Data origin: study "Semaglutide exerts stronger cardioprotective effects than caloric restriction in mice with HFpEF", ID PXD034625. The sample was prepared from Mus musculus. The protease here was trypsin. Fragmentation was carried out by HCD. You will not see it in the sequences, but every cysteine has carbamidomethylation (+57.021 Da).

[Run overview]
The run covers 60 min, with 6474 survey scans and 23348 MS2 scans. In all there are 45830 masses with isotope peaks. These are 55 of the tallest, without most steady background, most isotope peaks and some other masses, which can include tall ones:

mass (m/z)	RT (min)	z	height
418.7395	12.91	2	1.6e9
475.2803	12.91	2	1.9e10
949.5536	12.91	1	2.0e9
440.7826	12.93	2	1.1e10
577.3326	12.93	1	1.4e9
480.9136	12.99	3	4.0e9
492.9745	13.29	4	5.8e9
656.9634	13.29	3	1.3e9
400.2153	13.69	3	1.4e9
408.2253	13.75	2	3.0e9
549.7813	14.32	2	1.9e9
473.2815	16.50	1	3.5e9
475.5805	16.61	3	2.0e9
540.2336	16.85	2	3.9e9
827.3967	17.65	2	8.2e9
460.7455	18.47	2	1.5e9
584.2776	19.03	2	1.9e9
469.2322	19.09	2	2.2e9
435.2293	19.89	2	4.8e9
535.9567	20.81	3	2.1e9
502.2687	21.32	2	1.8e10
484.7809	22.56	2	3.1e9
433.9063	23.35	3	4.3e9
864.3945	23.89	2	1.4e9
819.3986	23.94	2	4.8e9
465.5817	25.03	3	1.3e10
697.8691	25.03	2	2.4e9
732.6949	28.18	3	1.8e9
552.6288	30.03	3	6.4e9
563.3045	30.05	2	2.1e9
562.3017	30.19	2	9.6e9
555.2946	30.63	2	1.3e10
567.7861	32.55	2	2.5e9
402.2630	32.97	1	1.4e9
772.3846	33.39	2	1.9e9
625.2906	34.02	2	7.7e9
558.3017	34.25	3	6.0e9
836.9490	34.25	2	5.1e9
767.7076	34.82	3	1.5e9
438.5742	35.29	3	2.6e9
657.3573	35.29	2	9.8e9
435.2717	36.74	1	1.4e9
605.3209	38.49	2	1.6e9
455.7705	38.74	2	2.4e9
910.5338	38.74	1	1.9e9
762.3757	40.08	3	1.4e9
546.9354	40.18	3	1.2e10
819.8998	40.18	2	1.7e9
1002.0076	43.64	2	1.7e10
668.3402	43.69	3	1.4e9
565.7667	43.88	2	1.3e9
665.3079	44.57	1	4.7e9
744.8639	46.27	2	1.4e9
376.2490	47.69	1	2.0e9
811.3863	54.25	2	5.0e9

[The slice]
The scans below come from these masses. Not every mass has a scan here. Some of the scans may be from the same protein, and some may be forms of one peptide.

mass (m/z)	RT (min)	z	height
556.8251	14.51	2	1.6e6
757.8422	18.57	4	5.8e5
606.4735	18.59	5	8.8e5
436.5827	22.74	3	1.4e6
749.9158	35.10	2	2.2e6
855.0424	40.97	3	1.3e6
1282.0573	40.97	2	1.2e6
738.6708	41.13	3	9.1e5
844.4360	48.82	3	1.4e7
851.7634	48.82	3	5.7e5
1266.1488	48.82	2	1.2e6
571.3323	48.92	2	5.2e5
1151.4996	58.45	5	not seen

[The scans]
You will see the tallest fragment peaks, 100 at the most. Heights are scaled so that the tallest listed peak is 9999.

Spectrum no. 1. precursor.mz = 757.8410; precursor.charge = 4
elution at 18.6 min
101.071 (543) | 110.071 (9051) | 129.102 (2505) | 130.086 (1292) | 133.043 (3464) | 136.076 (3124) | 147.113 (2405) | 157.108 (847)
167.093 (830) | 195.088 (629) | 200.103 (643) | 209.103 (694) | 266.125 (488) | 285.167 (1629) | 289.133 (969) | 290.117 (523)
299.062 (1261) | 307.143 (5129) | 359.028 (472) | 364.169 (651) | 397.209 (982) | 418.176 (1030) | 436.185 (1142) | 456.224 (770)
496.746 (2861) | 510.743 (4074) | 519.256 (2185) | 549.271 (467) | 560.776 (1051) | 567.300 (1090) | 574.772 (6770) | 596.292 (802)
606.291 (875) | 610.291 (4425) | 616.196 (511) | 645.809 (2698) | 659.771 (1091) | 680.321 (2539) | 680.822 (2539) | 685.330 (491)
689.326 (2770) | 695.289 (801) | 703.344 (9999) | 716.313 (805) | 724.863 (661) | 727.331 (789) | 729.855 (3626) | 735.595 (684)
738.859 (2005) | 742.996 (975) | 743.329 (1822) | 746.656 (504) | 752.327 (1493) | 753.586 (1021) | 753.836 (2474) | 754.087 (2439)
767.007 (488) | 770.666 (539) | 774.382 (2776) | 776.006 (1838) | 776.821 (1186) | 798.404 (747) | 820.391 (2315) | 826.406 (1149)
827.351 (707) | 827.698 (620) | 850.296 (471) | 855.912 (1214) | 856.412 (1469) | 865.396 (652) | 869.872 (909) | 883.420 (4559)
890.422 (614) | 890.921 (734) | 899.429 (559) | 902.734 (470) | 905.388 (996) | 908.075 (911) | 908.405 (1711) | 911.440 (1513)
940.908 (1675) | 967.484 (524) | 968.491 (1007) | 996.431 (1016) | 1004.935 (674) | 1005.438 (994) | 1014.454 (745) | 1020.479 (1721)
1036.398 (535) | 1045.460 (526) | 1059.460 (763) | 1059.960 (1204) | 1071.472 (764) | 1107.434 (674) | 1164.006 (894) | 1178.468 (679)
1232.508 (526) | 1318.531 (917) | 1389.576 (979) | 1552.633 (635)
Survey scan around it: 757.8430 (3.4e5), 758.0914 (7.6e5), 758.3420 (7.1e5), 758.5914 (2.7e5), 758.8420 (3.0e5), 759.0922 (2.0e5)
Top candidate: RQPGQCVGHQAASVYASCCHAPGLECK (0.99)
Peak assignments:
ion	m/z
y1	147.113
y2	307.143
y3	436.185
y4	549.271
y5	606.291
y6	703.344
y7	774.382
y8	911.440
y8^2+	456.224
y9	1071.472
y11	1318.531
y11^2+	659.771
y12	1389.576
y12^2+	695.289
y13	1552.633
y13^2+	776.821
y15^2+	869.872
y16^2+	905.388
y17^2+	940.908
y18^2+	1004.935
b2	285.167
b5	567.300
b6	727.331
b6^2+	364.169
b7	826.406
b8	883.420
b9	1020.479
b9^2+	510.743
b10^2+	574.772
b11^2+	610.291
b12^2+	645.809
b13^2+	689.326
b14^2+	738.859
b15^2+	820.391
b16^2+	855.912
b17^2+	899.429
b19^2+	1059.460
b20^3+	752.327
b21^3+	776.006
b25^3+	908.075
y1-H2O	129.102
y1-NH3	130.086
y2-H2O	289.133
y2-NH3	290.117
y3-H2O	418.176
y6-H2O	685.330
y18-NH3^2+	996.431
b13-H2O^2+	680.321
b14-H2O^2+	729.855
b17-H2O^2+	890.422
b17-NH3^2+	890.921
a7	798.404
prec-NH3^4+	753.586
GH-CO internal	167.093
GH internal	195.088
QA internal	200.103
HA internal	209.103
HQ internal	266.125
PGLE internal	397.209
immonium Q	101.071
immonium H	110.071
immonium C(cam)	133.043
immonium Y	136.076
b13-H2O^2+ iso1	680.822
prec-NH3^4+ iso1	753.836
prec-NH3^4+ iso2	754.087
b16^2+ iso1	856.412
b25^3+ iso1	908.405
y18^2+ iso1	1005.438
b19^2+ iso1	1059.960

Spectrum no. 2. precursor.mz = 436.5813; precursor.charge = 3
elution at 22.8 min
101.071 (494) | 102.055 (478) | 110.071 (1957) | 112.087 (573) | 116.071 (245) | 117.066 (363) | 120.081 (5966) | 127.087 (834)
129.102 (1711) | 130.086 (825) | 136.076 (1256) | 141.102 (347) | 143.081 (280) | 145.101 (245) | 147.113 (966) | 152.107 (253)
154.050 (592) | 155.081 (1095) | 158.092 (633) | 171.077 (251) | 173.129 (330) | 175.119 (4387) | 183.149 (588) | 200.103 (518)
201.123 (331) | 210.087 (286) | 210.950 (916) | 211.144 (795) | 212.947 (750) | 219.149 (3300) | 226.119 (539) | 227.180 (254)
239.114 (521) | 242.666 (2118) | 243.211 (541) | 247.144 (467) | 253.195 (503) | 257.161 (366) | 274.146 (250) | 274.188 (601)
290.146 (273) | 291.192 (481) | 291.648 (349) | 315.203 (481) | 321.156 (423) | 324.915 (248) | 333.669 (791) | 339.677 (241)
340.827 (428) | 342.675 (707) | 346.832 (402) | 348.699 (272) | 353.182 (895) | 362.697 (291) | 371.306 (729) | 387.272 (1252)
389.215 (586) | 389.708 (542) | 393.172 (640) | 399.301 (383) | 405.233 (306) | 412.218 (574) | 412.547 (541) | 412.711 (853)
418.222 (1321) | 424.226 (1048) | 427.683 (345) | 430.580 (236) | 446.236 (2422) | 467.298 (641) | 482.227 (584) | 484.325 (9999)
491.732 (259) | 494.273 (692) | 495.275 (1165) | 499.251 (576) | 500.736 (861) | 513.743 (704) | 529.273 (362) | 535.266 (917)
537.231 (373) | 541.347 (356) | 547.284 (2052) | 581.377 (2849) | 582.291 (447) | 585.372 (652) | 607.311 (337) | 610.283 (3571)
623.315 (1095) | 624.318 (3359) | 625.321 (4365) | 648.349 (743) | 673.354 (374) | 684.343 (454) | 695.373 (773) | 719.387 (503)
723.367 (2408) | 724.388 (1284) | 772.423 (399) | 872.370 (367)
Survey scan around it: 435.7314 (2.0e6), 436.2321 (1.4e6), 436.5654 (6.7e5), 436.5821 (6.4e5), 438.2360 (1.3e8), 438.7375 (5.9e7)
Top candidate: QKKVTTQM[+31.9898]IAK (0.80)
Peak assignments:
ion	m/z
y1	147.113
y6	723.367
y7^2+	412.711
b2	257.161
b4	484.325
b4^2+	242.666
b5	585.372
y1-H2O	129.102
y1-NH3	130.086
y2-NH3	201.123
y6-H2O^2+	353.182
b2-H2O^2+	120.081
b4-NH3	467.298
a1	101.071
prec-H2O^3+	430.580

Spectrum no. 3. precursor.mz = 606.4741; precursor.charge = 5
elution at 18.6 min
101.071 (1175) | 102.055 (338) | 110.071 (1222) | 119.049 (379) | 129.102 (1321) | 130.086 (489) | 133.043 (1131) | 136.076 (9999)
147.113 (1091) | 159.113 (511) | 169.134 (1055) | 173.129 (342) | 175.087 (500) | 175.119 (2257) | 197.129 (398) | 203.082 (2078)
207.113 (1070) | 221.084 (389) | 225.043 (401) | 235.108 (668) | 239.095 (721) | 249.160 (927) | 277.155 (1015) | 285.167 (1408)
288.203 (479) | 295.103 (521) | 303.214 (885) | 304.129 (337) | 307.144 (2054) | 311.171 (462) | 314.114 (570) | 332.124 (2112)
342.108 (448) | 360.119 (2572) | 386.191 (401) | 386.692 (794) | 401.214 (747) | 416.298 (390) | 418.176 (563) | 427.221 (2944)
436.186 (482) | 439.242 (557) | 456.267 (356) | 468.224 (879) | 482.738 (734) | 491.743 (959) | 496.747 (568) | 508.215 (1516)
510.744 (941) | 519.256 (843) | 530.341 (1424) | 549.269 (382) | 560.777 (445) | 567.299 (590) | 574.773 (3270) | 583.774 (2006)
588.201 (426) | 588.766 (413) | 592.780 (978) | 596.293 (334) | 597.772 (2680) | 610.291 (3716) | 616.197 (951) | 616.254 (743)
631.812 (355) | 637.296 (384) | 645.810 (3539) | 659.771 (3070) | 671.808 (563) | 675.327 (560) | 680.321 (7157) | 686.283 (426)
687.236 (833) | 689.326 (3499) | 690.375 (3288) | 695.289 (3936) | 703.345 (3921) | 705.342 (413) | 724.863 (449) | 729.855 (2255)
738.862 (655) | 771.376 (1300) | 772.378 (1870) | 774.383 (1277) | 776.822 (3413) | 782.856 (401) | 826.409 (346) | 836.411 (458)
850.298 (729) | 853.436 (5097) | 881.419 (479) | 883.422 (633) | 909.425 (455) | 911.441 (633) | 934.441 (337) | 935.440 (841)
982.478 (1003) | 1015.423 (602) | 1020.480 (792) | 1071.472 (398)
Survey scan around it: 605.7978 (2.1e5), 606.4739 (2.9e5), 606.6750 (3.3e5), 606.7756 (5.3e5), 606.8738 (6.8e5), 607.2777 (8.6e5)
Same neutral mass as scan 1, in a different charge state and at about the same time. Shared peaks include that scan's y4, y6, y7, y8, y9, y11^2+, y12^2+ and y13^2+.
Top candidate: RQPGQCVGHQAASVYASCCHAPGLECK (0.99)
Peak assignments:
ion	m/z
y1	147.113
y2	307.144
y3	436.186
y4	549.269
y6	703.345
y7	774.383
y8	911.441
y9	1071.472
y10^2+	616.254
y11^2+	659.771
y12^2+	695.289
y13^2+	776.822
b2	285.167
b4	439.242
b5	567.299
b8	883.422
b9	1020.480
b9^2+	510.744
b10^2+	574.773
b11^2+	610.291
b12^2+	645.810
b13^2+	689.326
b14^2+	738.862
y1-H2O	129.102
y1-NH3	130.086
y3-H2O	418.176
y12-H2O^2+	686.283
b12-NH3^2+	637.296
b13-H2O^2+	680.321
b14-H2O^2+	729.855
YA-CO internal	207.113
YA internal	235.108
immonium Q	101.071
immonium E	102.055
immonium H	110.071
immonium C(cam)	133.043
immonium Y	136.076

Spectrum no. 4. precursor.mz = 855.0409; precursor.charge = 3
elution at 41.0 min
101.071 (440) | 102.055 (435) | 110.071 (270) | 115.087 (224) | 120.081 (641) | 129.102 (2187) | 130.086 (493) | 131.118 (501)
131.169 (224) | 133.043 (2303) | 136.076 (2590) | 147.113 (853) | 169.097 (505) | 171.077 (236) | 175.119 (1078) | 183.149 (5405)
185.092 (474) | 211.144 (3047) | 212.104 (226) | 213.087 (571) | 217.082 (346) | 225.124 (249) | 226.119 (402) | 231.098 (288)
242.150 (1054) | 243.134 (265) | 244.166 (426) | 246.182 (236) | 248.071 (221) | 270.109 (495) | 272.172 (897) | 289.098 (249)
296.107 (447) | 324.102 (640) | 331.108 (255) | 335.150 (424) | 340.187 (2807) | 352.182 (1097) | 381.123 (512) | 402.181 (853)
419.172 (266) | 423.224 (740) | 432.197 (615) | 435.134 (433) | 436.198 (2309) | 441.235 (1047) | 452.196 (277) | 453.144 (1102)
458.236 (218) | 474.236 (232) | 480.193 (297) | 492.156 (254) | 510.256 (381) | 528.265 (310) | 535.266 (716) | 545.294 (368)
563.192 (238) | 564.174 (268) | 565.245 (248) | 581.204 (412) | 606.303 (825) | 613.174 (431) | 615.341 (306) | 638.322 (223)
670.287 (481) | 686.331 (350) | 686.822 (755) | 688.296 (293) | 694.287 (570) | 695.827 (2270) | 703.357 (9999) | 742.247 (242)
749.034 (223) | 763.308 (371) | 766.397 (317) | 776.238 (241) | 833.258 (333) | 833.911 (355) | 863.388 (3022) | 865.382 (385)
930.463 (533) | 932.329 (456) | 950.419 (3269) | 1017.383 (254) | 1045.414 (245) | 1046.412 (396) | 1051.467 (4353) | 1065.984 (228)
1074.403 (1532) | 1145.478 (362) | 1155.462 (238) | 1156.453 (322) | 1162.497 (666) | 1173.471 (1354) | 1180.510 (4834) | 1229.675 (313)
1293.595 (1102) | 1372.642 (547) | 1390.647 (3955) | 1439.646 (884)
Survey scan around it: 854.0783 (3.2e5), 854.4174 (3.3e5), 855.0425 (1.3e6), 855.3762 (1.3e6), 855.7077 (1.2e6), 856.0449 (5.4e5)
Top candidate: LQCYECYGVPIETSCPAVTCR (0.99)
Peak assignments:
ion	m/z
y1	175.119
y2	335.150
y3	436.198
y4	535.266
y5	606.303
y6	703.357
y6^2+	352.182
y7	863.388
y7^2+	432.197
y8	950.419
y9	1051.467
y10	1180.510
y11	1293.595
y12	1390.647
y12^2+	695.827
b2	242.150
b3	402.181
b4	565.245
b5	694.287
b7	1017.383
b8	1074.403
b9	1173.471
y3-NH3	419.172
y6-NH3	686.331
y10-H2O	1162.497
y12-H2O	1372.642
y12-H2O^2+	686.822
b2-NH3	225.124
b9-H2O	1155.462
b9-NH3	1156.453
a8	1046.412
a9	1145.478
PA internal	169.097
PI-CO internal	183.149
PI internal	211.144
ET-H2O internal	213.087
ET internal	231.098
IE internal	243.134
SC internal	248.071
QC internal	289.098
CY-CO internal	296.107
CY internal	324.102
PIE internal	340.187
CYG internal	381.123
CYE-H2O internal	435.134
PIET internal	441.235
CYE internal	453.144
CYGV internal	480.193
PIETS internal	528.265
QCYE internal	581.204
CYEC internal	613.174
PIETSC internal	688.296
immonium Q	101.071
immonium E	102.055
immonium C(cam)	133.043
immonium Y	136.076

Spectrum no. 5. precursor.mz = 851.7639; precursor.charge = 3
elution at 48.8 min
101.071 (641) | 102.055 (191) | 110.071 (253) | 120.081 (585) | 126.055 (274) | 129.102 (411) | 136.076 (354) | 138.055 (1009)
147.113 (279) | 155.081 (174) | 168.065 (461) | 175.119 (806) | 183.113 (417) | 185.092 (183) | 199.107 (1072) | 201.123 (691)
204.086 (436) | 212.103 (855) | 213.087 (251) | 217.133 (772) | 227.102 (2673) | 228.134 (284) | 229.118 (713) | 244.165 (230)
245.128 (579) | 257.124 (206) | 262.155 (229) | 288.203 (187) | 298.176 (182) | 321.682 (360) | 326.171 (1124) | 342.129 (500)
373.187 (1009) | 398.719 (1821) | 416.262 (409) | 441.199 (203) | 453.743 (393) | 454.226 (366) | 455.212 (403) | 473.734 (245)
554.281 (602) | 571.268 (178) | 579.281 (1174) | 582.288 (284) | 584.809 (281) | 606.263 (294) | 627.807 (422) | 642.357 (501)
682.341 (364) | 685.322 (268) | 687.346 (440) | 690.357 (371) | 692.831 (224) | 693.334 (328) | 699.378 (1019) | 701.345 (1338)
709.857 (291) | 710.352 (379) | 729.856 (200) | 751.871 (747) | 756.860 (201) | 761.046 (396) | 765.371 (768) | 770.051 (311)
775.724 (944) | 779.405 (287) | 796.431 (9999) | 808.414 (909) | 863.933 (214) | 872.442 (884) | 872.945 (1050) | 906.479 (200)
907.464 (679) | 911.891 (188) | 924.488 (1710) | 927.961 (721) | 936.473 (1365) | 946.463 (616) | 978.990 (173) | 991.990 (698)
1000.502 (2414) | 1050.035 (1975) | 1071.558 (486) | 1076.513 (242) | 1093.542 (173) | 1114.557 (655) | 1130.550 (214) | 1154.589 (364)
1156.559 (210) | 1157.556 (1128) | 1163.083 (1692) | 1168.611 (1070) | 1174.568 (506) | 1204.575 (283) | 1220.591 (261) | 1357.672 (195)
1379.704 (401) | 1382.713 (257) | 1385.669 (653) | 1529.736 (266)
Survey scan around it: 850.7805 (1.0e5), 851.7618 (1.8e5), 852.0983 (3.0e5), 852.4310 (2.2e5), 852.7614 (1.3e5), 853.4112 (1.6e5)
Top candidate: unknown

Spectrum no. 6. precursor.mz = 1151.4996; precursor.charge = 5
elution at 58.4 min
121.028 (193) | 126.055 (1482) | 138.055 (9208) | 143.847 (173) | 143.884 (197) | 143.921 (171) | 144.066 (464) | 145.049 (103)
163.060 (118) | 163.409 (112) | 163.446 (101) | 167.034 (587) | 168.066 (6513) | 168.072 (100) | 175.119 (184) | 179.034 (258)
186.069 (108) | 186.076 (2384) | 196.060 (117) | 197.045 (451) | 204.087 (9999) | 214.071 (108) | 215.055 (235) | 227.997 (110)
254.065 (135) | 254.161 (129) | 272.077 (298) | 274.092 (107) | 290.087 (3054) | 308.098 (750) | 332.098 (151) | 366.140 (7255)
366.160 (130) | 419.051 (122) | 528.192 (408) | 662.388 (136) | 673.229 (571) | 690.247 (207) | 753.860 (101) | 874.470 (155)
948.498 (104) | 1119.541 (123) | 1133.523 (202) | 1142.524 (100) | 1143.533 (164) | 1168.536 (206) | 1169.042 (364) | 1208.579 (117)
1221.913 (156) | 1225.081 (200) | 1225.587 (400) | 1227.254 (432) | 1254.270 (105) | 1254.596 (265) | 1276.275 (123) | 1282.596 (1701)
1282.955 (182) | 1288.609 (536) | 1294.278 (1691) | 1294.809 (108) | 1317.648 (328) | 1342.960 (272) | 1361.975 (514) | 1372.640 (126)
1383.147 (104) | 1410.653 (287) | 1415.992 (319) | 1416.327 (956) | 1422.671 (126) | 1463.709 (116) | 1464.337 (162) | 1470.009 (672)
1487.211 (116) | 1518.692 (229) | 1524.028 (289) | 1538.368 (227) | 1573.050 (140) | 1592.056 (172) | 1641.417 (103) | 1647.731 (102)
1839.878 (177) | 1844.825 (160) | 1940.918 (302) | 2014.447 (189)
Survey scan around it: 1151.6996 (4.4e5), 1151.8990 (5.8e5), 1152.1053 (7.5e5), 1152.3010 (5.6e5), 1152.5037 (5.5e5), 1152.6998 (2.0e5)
Top candidate: unknown

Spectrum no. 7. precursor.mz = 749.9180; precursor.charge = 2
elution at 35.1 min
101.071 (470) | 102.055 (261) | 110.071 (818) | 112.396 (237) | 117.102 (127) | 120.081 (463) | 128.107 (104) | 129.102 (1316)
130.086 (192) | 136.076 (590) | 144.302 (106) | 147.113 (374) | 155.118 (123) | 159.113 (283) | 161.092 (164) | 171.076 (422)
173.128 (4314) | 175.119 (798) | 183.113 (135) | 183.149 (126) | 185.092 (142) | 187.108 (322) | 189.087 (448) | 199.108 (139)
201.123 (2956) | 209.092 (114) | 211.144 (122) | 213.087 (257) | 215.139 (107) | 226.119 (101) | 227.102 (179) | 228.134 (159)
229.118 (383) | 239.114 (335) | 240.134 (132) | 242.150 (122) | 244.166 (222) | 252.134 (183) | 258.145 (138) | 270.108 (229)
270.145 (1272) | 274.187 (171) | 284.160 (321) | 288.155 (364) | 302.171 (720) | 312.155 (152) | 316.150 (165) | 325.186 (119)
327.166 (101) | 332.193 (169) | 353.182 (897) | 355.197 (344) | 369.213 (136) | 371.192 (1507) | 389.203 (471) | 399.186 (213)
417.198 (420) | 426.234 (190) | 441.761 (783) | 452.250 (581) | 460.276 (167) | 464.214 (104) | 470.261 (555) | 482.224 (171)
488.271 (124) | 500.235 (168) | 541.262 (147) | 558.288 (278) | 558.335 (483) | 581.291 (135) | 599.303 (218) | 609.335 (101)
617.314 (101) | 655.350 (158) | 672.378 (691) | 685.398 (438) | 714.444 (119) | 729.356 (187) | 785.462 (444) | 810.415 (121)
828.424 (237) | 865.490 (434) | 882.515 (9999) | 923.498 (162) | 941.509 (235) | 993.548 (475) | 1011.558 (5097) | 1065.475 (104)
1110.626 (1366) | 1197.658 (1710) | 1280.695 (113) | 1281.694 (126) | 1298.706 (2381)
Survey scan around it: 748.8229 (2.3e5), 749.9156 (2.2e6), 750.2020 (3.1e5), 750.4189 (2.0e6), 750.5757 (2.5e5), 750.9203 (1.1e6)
Top candidate: TVTSVEPLNGNLVR (0.99)
Peak assignments:
ion	m/z
y1	175.119
y2	274.187
y5	558.335
y6	672.378
y7	785.462
y8	882.515
y8^2+	441.761
y9	1011.558
y10	1110.626
y11	1197.658
y12	1298.706
b2	201.123
b3	302.171
b4	389.203
b5	488.271
b6	617.314
y6-NH3	655.350
y8-NH3	865.490
y9-H2O	993.548
y12-H2O	1280.695
b2-H2O	183.113
b3-H2O	284.160
b4-H2O	371.192
b5-H2O	470.261
b6-H2O	599.303
a2	173.128
a5	460.276
SV-CO internal	159.113
TS-CO internal	161.092
TS-H2O internal	171.076
PL-CO internal	183.149
SV internal	187.108
TS internal	189.087
EP-CO internal	199.108
EP-H2O internal	209.092
PL internal	211.144
EP internal	227.102
LN internal	228.134
VE internal	229.118
VTS-H2O internal	270.145
VTS internal	288.155
SVE internal	316.150
PLN internal	325.186
TSVE internal	417.198
PLNGNL internal	609.335
immonium E	102.055
y12-H2O iso1	1281.694

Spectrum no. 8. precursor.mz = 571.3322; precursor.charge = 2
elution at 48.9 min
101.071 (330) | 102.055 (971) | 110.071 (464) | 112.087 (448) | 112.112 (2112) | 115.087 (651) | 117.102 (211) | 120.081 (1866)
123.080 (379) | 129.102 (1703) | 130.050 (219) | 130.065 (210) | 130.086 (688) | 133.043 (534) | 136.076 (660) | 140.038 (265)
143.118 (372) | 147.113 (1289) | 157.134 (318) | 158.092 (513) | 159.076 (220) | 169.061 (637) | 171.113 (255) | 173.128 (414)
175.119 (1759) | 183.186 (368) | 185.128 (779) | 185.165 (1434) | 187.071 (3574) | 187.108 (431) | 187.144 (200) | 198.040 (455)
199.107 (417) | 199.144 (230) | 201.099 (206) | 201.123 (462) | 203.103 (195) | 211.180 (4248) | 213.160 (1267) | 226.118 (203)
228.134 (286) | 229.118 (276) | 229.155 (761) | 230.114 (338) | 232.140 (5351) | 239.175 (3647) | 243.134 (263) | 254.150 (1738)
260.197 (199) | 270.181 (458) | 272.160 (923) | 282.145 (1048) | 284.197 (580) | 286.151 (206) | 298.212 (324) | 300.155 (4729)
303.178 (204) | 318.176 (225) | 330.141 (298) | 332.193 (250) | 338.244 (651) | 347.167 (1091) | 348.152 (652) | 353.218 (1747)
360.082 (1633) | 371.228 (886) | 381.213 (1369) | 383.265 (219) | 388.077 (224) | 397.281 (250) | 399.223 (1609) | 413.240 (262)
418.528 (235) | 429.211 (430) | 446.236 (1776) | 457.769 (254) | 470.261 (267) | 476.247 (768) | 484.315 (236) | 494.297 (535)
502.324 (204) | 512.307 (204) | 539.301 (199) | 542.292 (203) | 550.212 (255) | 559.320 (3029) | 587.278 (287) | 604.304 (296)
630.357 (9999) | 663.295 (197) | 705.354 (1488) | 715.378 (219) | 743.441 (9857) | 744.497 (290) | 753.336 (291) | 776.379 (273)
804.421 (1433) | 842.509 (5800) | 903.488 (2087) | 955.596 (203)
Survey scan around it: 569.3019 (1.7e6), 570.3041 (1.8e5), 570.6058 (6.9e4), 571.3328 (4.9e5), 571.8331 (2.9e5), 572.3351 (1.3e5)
Top candidate: EGIVIALVDGR (0.99)
Peak assignments:
ion	m/z
y1	175.119
y2	232.140
y3	347.167
y4	446.236
y5	559.320
y6	630.357
y7	743.441
y8	842.509
y9	955.596
b2	187.071
b3	300.155
b4	399.223
b5	512.307
y1-NH3	158.092
y3-NH3	330.141
y4-NH3	429.211
y5-NH3	542.292
b2-H2O	169.061
b3-H2O	282.145
b4-H2O	381.213
b5-H2O	494.297
a1	102.055
a2	159.076
a3	272.160
a4	371.228
a5	484.315
GI-CO internal	143.118
IA-CO internal	157.134
GI internal	171.113
IA internal	185.128
IV-CO internal	185.165
IV internal	213.160
GIV internal	270.181
VIA internal	284.197
IAL internal	298.212
GIVI internal	383.265
IVIA internal	397.281
immonium R-NH3	112.087

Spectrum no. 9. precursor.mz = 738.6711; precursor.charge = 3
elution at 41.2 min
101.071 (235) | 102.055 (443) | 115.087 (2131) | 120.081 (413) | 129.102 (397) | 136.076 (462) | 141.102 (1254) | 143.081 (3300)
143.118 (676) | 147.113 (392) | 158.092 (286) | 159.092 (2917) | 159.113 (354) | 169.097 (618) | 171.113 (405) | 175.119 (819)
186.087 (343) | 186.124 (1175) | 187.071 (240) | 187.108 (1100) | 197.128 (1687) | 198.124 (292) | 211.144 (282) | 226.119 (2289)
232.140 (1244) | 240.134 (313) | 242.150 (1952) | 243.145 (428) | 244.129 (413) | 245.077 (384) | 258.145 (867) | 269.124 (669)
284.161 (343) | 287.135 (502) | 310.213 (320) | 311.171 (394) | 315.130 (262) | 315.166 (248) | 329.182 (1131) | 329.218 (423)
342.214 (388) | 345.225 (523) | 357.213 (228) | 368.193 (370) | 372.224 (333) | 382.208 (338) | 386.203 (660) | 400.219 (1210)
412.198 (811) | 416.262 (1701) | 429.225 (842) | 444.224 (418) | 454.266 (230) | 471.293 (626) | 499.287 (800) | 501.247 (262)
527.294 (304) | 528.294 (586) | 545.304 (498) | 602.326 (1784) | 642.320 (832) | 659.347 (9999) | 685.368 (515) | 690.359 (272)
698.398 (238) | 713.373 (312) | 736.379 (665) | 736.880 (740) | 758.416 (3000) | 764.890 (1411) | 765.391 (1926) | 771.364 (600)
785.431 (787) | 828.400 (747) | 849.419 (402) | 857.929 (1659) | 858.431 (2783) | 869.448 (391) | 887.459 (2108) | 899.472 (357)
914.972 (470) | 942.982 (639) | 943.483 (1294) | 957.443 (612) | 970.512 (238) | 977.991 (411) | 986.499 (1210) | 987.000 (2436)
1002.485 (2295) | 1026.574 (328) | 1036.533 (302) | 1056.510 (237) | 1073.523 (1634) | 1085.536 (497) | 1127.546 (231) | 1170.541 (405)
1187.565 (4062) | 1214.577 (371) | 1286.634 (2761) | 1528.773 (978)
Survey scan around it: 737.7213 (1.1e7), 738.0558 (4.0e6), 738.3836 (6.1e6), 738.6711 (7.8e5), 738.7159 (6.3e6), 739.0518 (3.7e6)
Top candidate: unassigned

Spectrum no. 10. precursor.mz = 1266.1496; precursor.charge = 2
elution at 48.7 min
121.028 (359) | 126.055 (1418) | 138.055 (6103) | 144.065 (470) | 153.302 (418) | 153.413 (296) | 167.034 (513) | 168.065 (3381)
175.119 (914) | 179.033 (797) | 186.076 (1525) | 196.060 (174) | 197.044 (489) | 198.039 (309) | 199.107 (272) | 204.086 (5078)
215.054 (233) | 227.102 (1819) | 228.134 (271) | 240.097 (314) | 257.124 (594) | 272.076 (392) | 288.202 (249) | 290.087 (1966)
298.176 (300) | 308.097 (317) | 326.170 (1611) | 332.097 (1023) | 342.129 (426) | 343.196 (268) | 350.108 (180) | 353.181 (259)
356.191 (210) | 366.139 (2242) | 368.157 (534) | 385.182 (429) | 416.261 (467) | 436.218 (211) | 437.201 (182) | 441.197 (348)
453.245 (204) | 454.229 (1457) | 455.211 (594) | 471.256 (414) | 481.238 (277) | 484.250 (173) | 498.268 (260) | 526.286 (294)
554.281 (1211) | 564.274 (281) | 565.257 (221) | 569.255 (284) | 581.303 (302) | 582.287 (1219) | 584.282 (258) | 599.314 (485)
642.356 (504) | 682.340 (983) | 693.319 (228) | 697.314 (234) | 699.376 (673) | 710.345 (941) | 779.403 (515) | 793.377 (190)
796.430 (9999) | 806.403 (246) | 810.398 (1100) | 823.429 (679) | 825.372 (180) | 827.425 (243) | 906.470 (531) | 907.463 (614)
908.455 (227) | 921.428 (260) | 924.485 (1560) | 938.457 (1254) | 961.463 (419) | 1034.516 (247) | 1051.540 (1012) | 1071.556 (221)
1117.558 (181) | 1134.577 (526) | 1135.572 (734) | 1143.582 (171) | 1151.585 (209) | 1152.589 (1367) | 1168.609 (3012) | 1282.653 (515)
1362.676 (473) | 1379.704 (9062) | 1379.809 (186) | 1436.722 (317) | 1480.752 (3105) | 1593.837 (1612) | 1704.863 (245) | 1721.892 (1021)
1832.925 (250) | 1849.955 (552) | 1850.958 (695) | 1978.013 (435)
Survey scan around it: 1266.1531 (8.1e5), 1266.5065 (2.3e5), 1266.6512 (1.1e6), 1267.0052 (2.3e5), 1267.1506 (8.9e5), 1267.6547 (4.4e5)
Top candidate: LDPEVQQQLTPNPFQPGPEQLR (0.99)
Peak assignments:
ion	m/z
y1	175.119
y2	288.202
y3	416.261
y5	642.356
y6	699.376
y7	796.430
y8	924.485
y9	1071.556
y10	1168.609
y11	1282.653
y12	1379.704
y13	1480.752
y14	1593.837
y15	1721.892
y16	1849.955
y17	1978.013
b3	326.170
b4	455.211
b5	554.281
b6	682.340
b7	810.398
b8	938.457
b9	1051.540
b10	1152.589
b16	1832.925
y7-NH3	779.403
y8-H2O	906.470
y8-NH3	907.463
y10-NH3	1151.585
y12-NH3	1362.676
y15-NH3	1704.863
y20-NH3^2+	1143.582
b4-H2O	437.201
b7-NH3	793.377
b8-NH3	921.428
b9-NH3	1034.516
b10-H2O	1134.577
a3	298.176
a5	526.286
TP internal	199.107
PE internal	227.102
VQ internal	228.134
QQ internal	257.124
DPE internal	342.129
QLT internal	343.196
VQQ internal	356.191
QQQ internal	385.182
DPEV internal	441.197
PEVQ internal	454.229
QQLT internal	471.256
VQQQ internal	484.250
QQQL internal	498.268
PEVQQ internal	582.287
PNPFQ internal	584.282
PEVQQQ internal	710.345
b10-H2O iso1	1135.572
y16 iso1	1850.958

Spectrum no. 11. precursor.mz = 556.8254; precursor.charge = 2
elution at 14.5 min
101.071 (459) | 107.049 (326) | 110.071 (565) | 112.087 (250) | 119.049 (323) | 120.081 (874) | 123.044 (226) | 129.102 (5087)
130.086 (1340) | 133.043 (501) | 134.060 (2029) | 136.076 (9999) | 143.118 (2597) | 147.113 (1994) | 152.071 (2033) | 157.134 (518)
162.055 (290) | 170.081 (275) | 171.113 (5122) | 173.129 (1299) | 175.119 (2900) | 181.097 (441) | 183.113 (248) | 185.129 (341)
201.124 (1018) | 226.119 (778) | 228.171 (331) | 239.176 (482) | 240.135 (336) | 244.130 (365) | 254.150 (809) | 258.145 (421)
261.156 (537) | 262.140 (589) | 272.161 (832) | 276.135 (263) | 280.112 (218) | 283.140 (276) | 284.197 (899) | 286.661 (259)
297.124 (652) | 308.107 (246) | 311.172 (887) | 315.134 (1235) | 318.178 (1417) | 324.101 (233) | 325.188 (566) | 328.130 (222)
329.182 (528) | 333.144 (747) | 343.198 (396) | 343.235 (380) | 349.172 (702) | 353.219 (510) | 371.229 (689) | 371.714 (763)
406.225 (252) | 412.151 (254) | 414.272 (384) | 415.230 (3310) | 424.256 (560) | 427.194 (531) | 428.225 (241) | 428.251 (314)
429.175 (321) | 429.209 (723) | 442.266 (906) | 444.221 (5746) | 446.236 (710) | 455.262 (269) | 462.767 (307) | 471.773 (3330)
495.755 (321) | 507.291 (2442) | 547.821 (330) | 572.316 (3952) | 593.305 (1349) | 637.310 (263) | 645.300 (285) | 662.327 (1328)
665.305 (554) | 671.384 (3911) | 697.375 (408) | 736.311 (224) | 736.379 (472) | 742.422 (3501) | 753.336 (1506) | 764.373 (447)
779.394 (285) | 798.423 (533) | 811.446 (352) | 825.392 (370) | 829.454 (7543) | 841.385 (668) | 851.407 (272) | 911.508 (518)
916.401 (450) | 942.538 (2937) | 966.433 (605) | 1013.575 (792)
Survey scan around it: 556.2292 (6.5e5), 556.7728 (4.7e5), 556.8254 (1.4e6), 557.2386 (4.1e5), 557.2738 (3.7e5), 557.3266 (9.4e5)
Top candidate: VALSAVKPGDR (0.99)
Peak assignments:
ion	m/z
y1	175.119
y4	444.221
y5	572.316
y5^2+	286.661
y6	671.384
y7	742.422
y7^2+	371.714
y8	829.454
y8^2+	415.230
y9	942.538
y9^2+	471.773
y10	1013.575
y10^2+	507.291
b2	171.113
b3	284.197
b4	371.229
b5	442.266
y4-NH3	427.194
y8-H2O	811.446
y8-H2O^2+	406.225
y9-H2O^2+	462.767
b4-H2O	353.219
b5-H2O	424.256
a2	143.118
a4	343.235
a5	414.272
prec-H2O^2+	547.821
AL-CO internal	157.134
LS-CO internal	173.129
LS-H2O internal	183.113
AL internal	185.129
LS internal	201.124
VK internal	228.171
SAV-H2O internal	240.135
ALS-H2O internal	254.150
SAV internal	258.145
ALS internal	272.161
ALSA internal	343.198
immonium R-NH3	112.087

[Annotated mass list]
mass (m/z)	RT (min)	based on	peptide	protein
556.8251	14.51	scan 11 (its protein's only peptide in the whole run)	VALSAVKPGDR	Ihh (rests on one peptide)
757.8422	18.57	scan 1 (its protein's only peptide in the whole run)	RQPGQCVGHQAASVYASCCHAPGLECK	Pcsk9 (rests on one peptide)
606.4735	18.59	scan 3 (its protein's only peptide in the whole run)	RQPGQCVGHQAASVYASCCHAPGLECK	Pcsk9 (rests on one peptide)
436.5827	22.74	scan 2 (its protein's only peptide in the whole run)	QKKVTTQM[+31.9898]IAK (uncertain)	Morc4, if the peptide is right (rests on one peptide)
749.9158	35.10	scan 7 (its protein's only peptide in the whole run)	TVTSVEPLNGNLVR	Ly6d (rests on one peptide)
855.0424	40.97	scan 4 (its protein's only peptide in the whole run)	LQCYECYGVPIETSCPAVTCR	Ly6c1 (or a close relative) (rests on one peptide)
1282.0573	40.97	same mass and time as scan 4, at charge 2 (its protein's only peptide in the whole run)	LQCYECYGVPIETSCPAVTCR	Ly6c1 (or a close relative) (rests on one peptide)
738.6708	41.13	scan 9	unassigned	-
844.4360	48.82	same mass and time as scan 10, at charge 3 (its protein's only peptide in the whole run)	LDPEVQQQLTPNPFQPGPEQLR	Cgref1 (rests on one peptide)
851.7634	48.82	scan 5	unassigned	-
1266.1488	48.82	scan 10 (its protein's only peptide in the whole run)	LDPEVQQQLTPNPFQPGPEQLR	Cgref1 (rests on one peptide)
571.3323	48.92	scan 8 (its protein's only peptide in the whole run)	EGIVIALVDGR	Fap (rests on one peptide)
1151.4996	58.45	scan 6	unassigned	-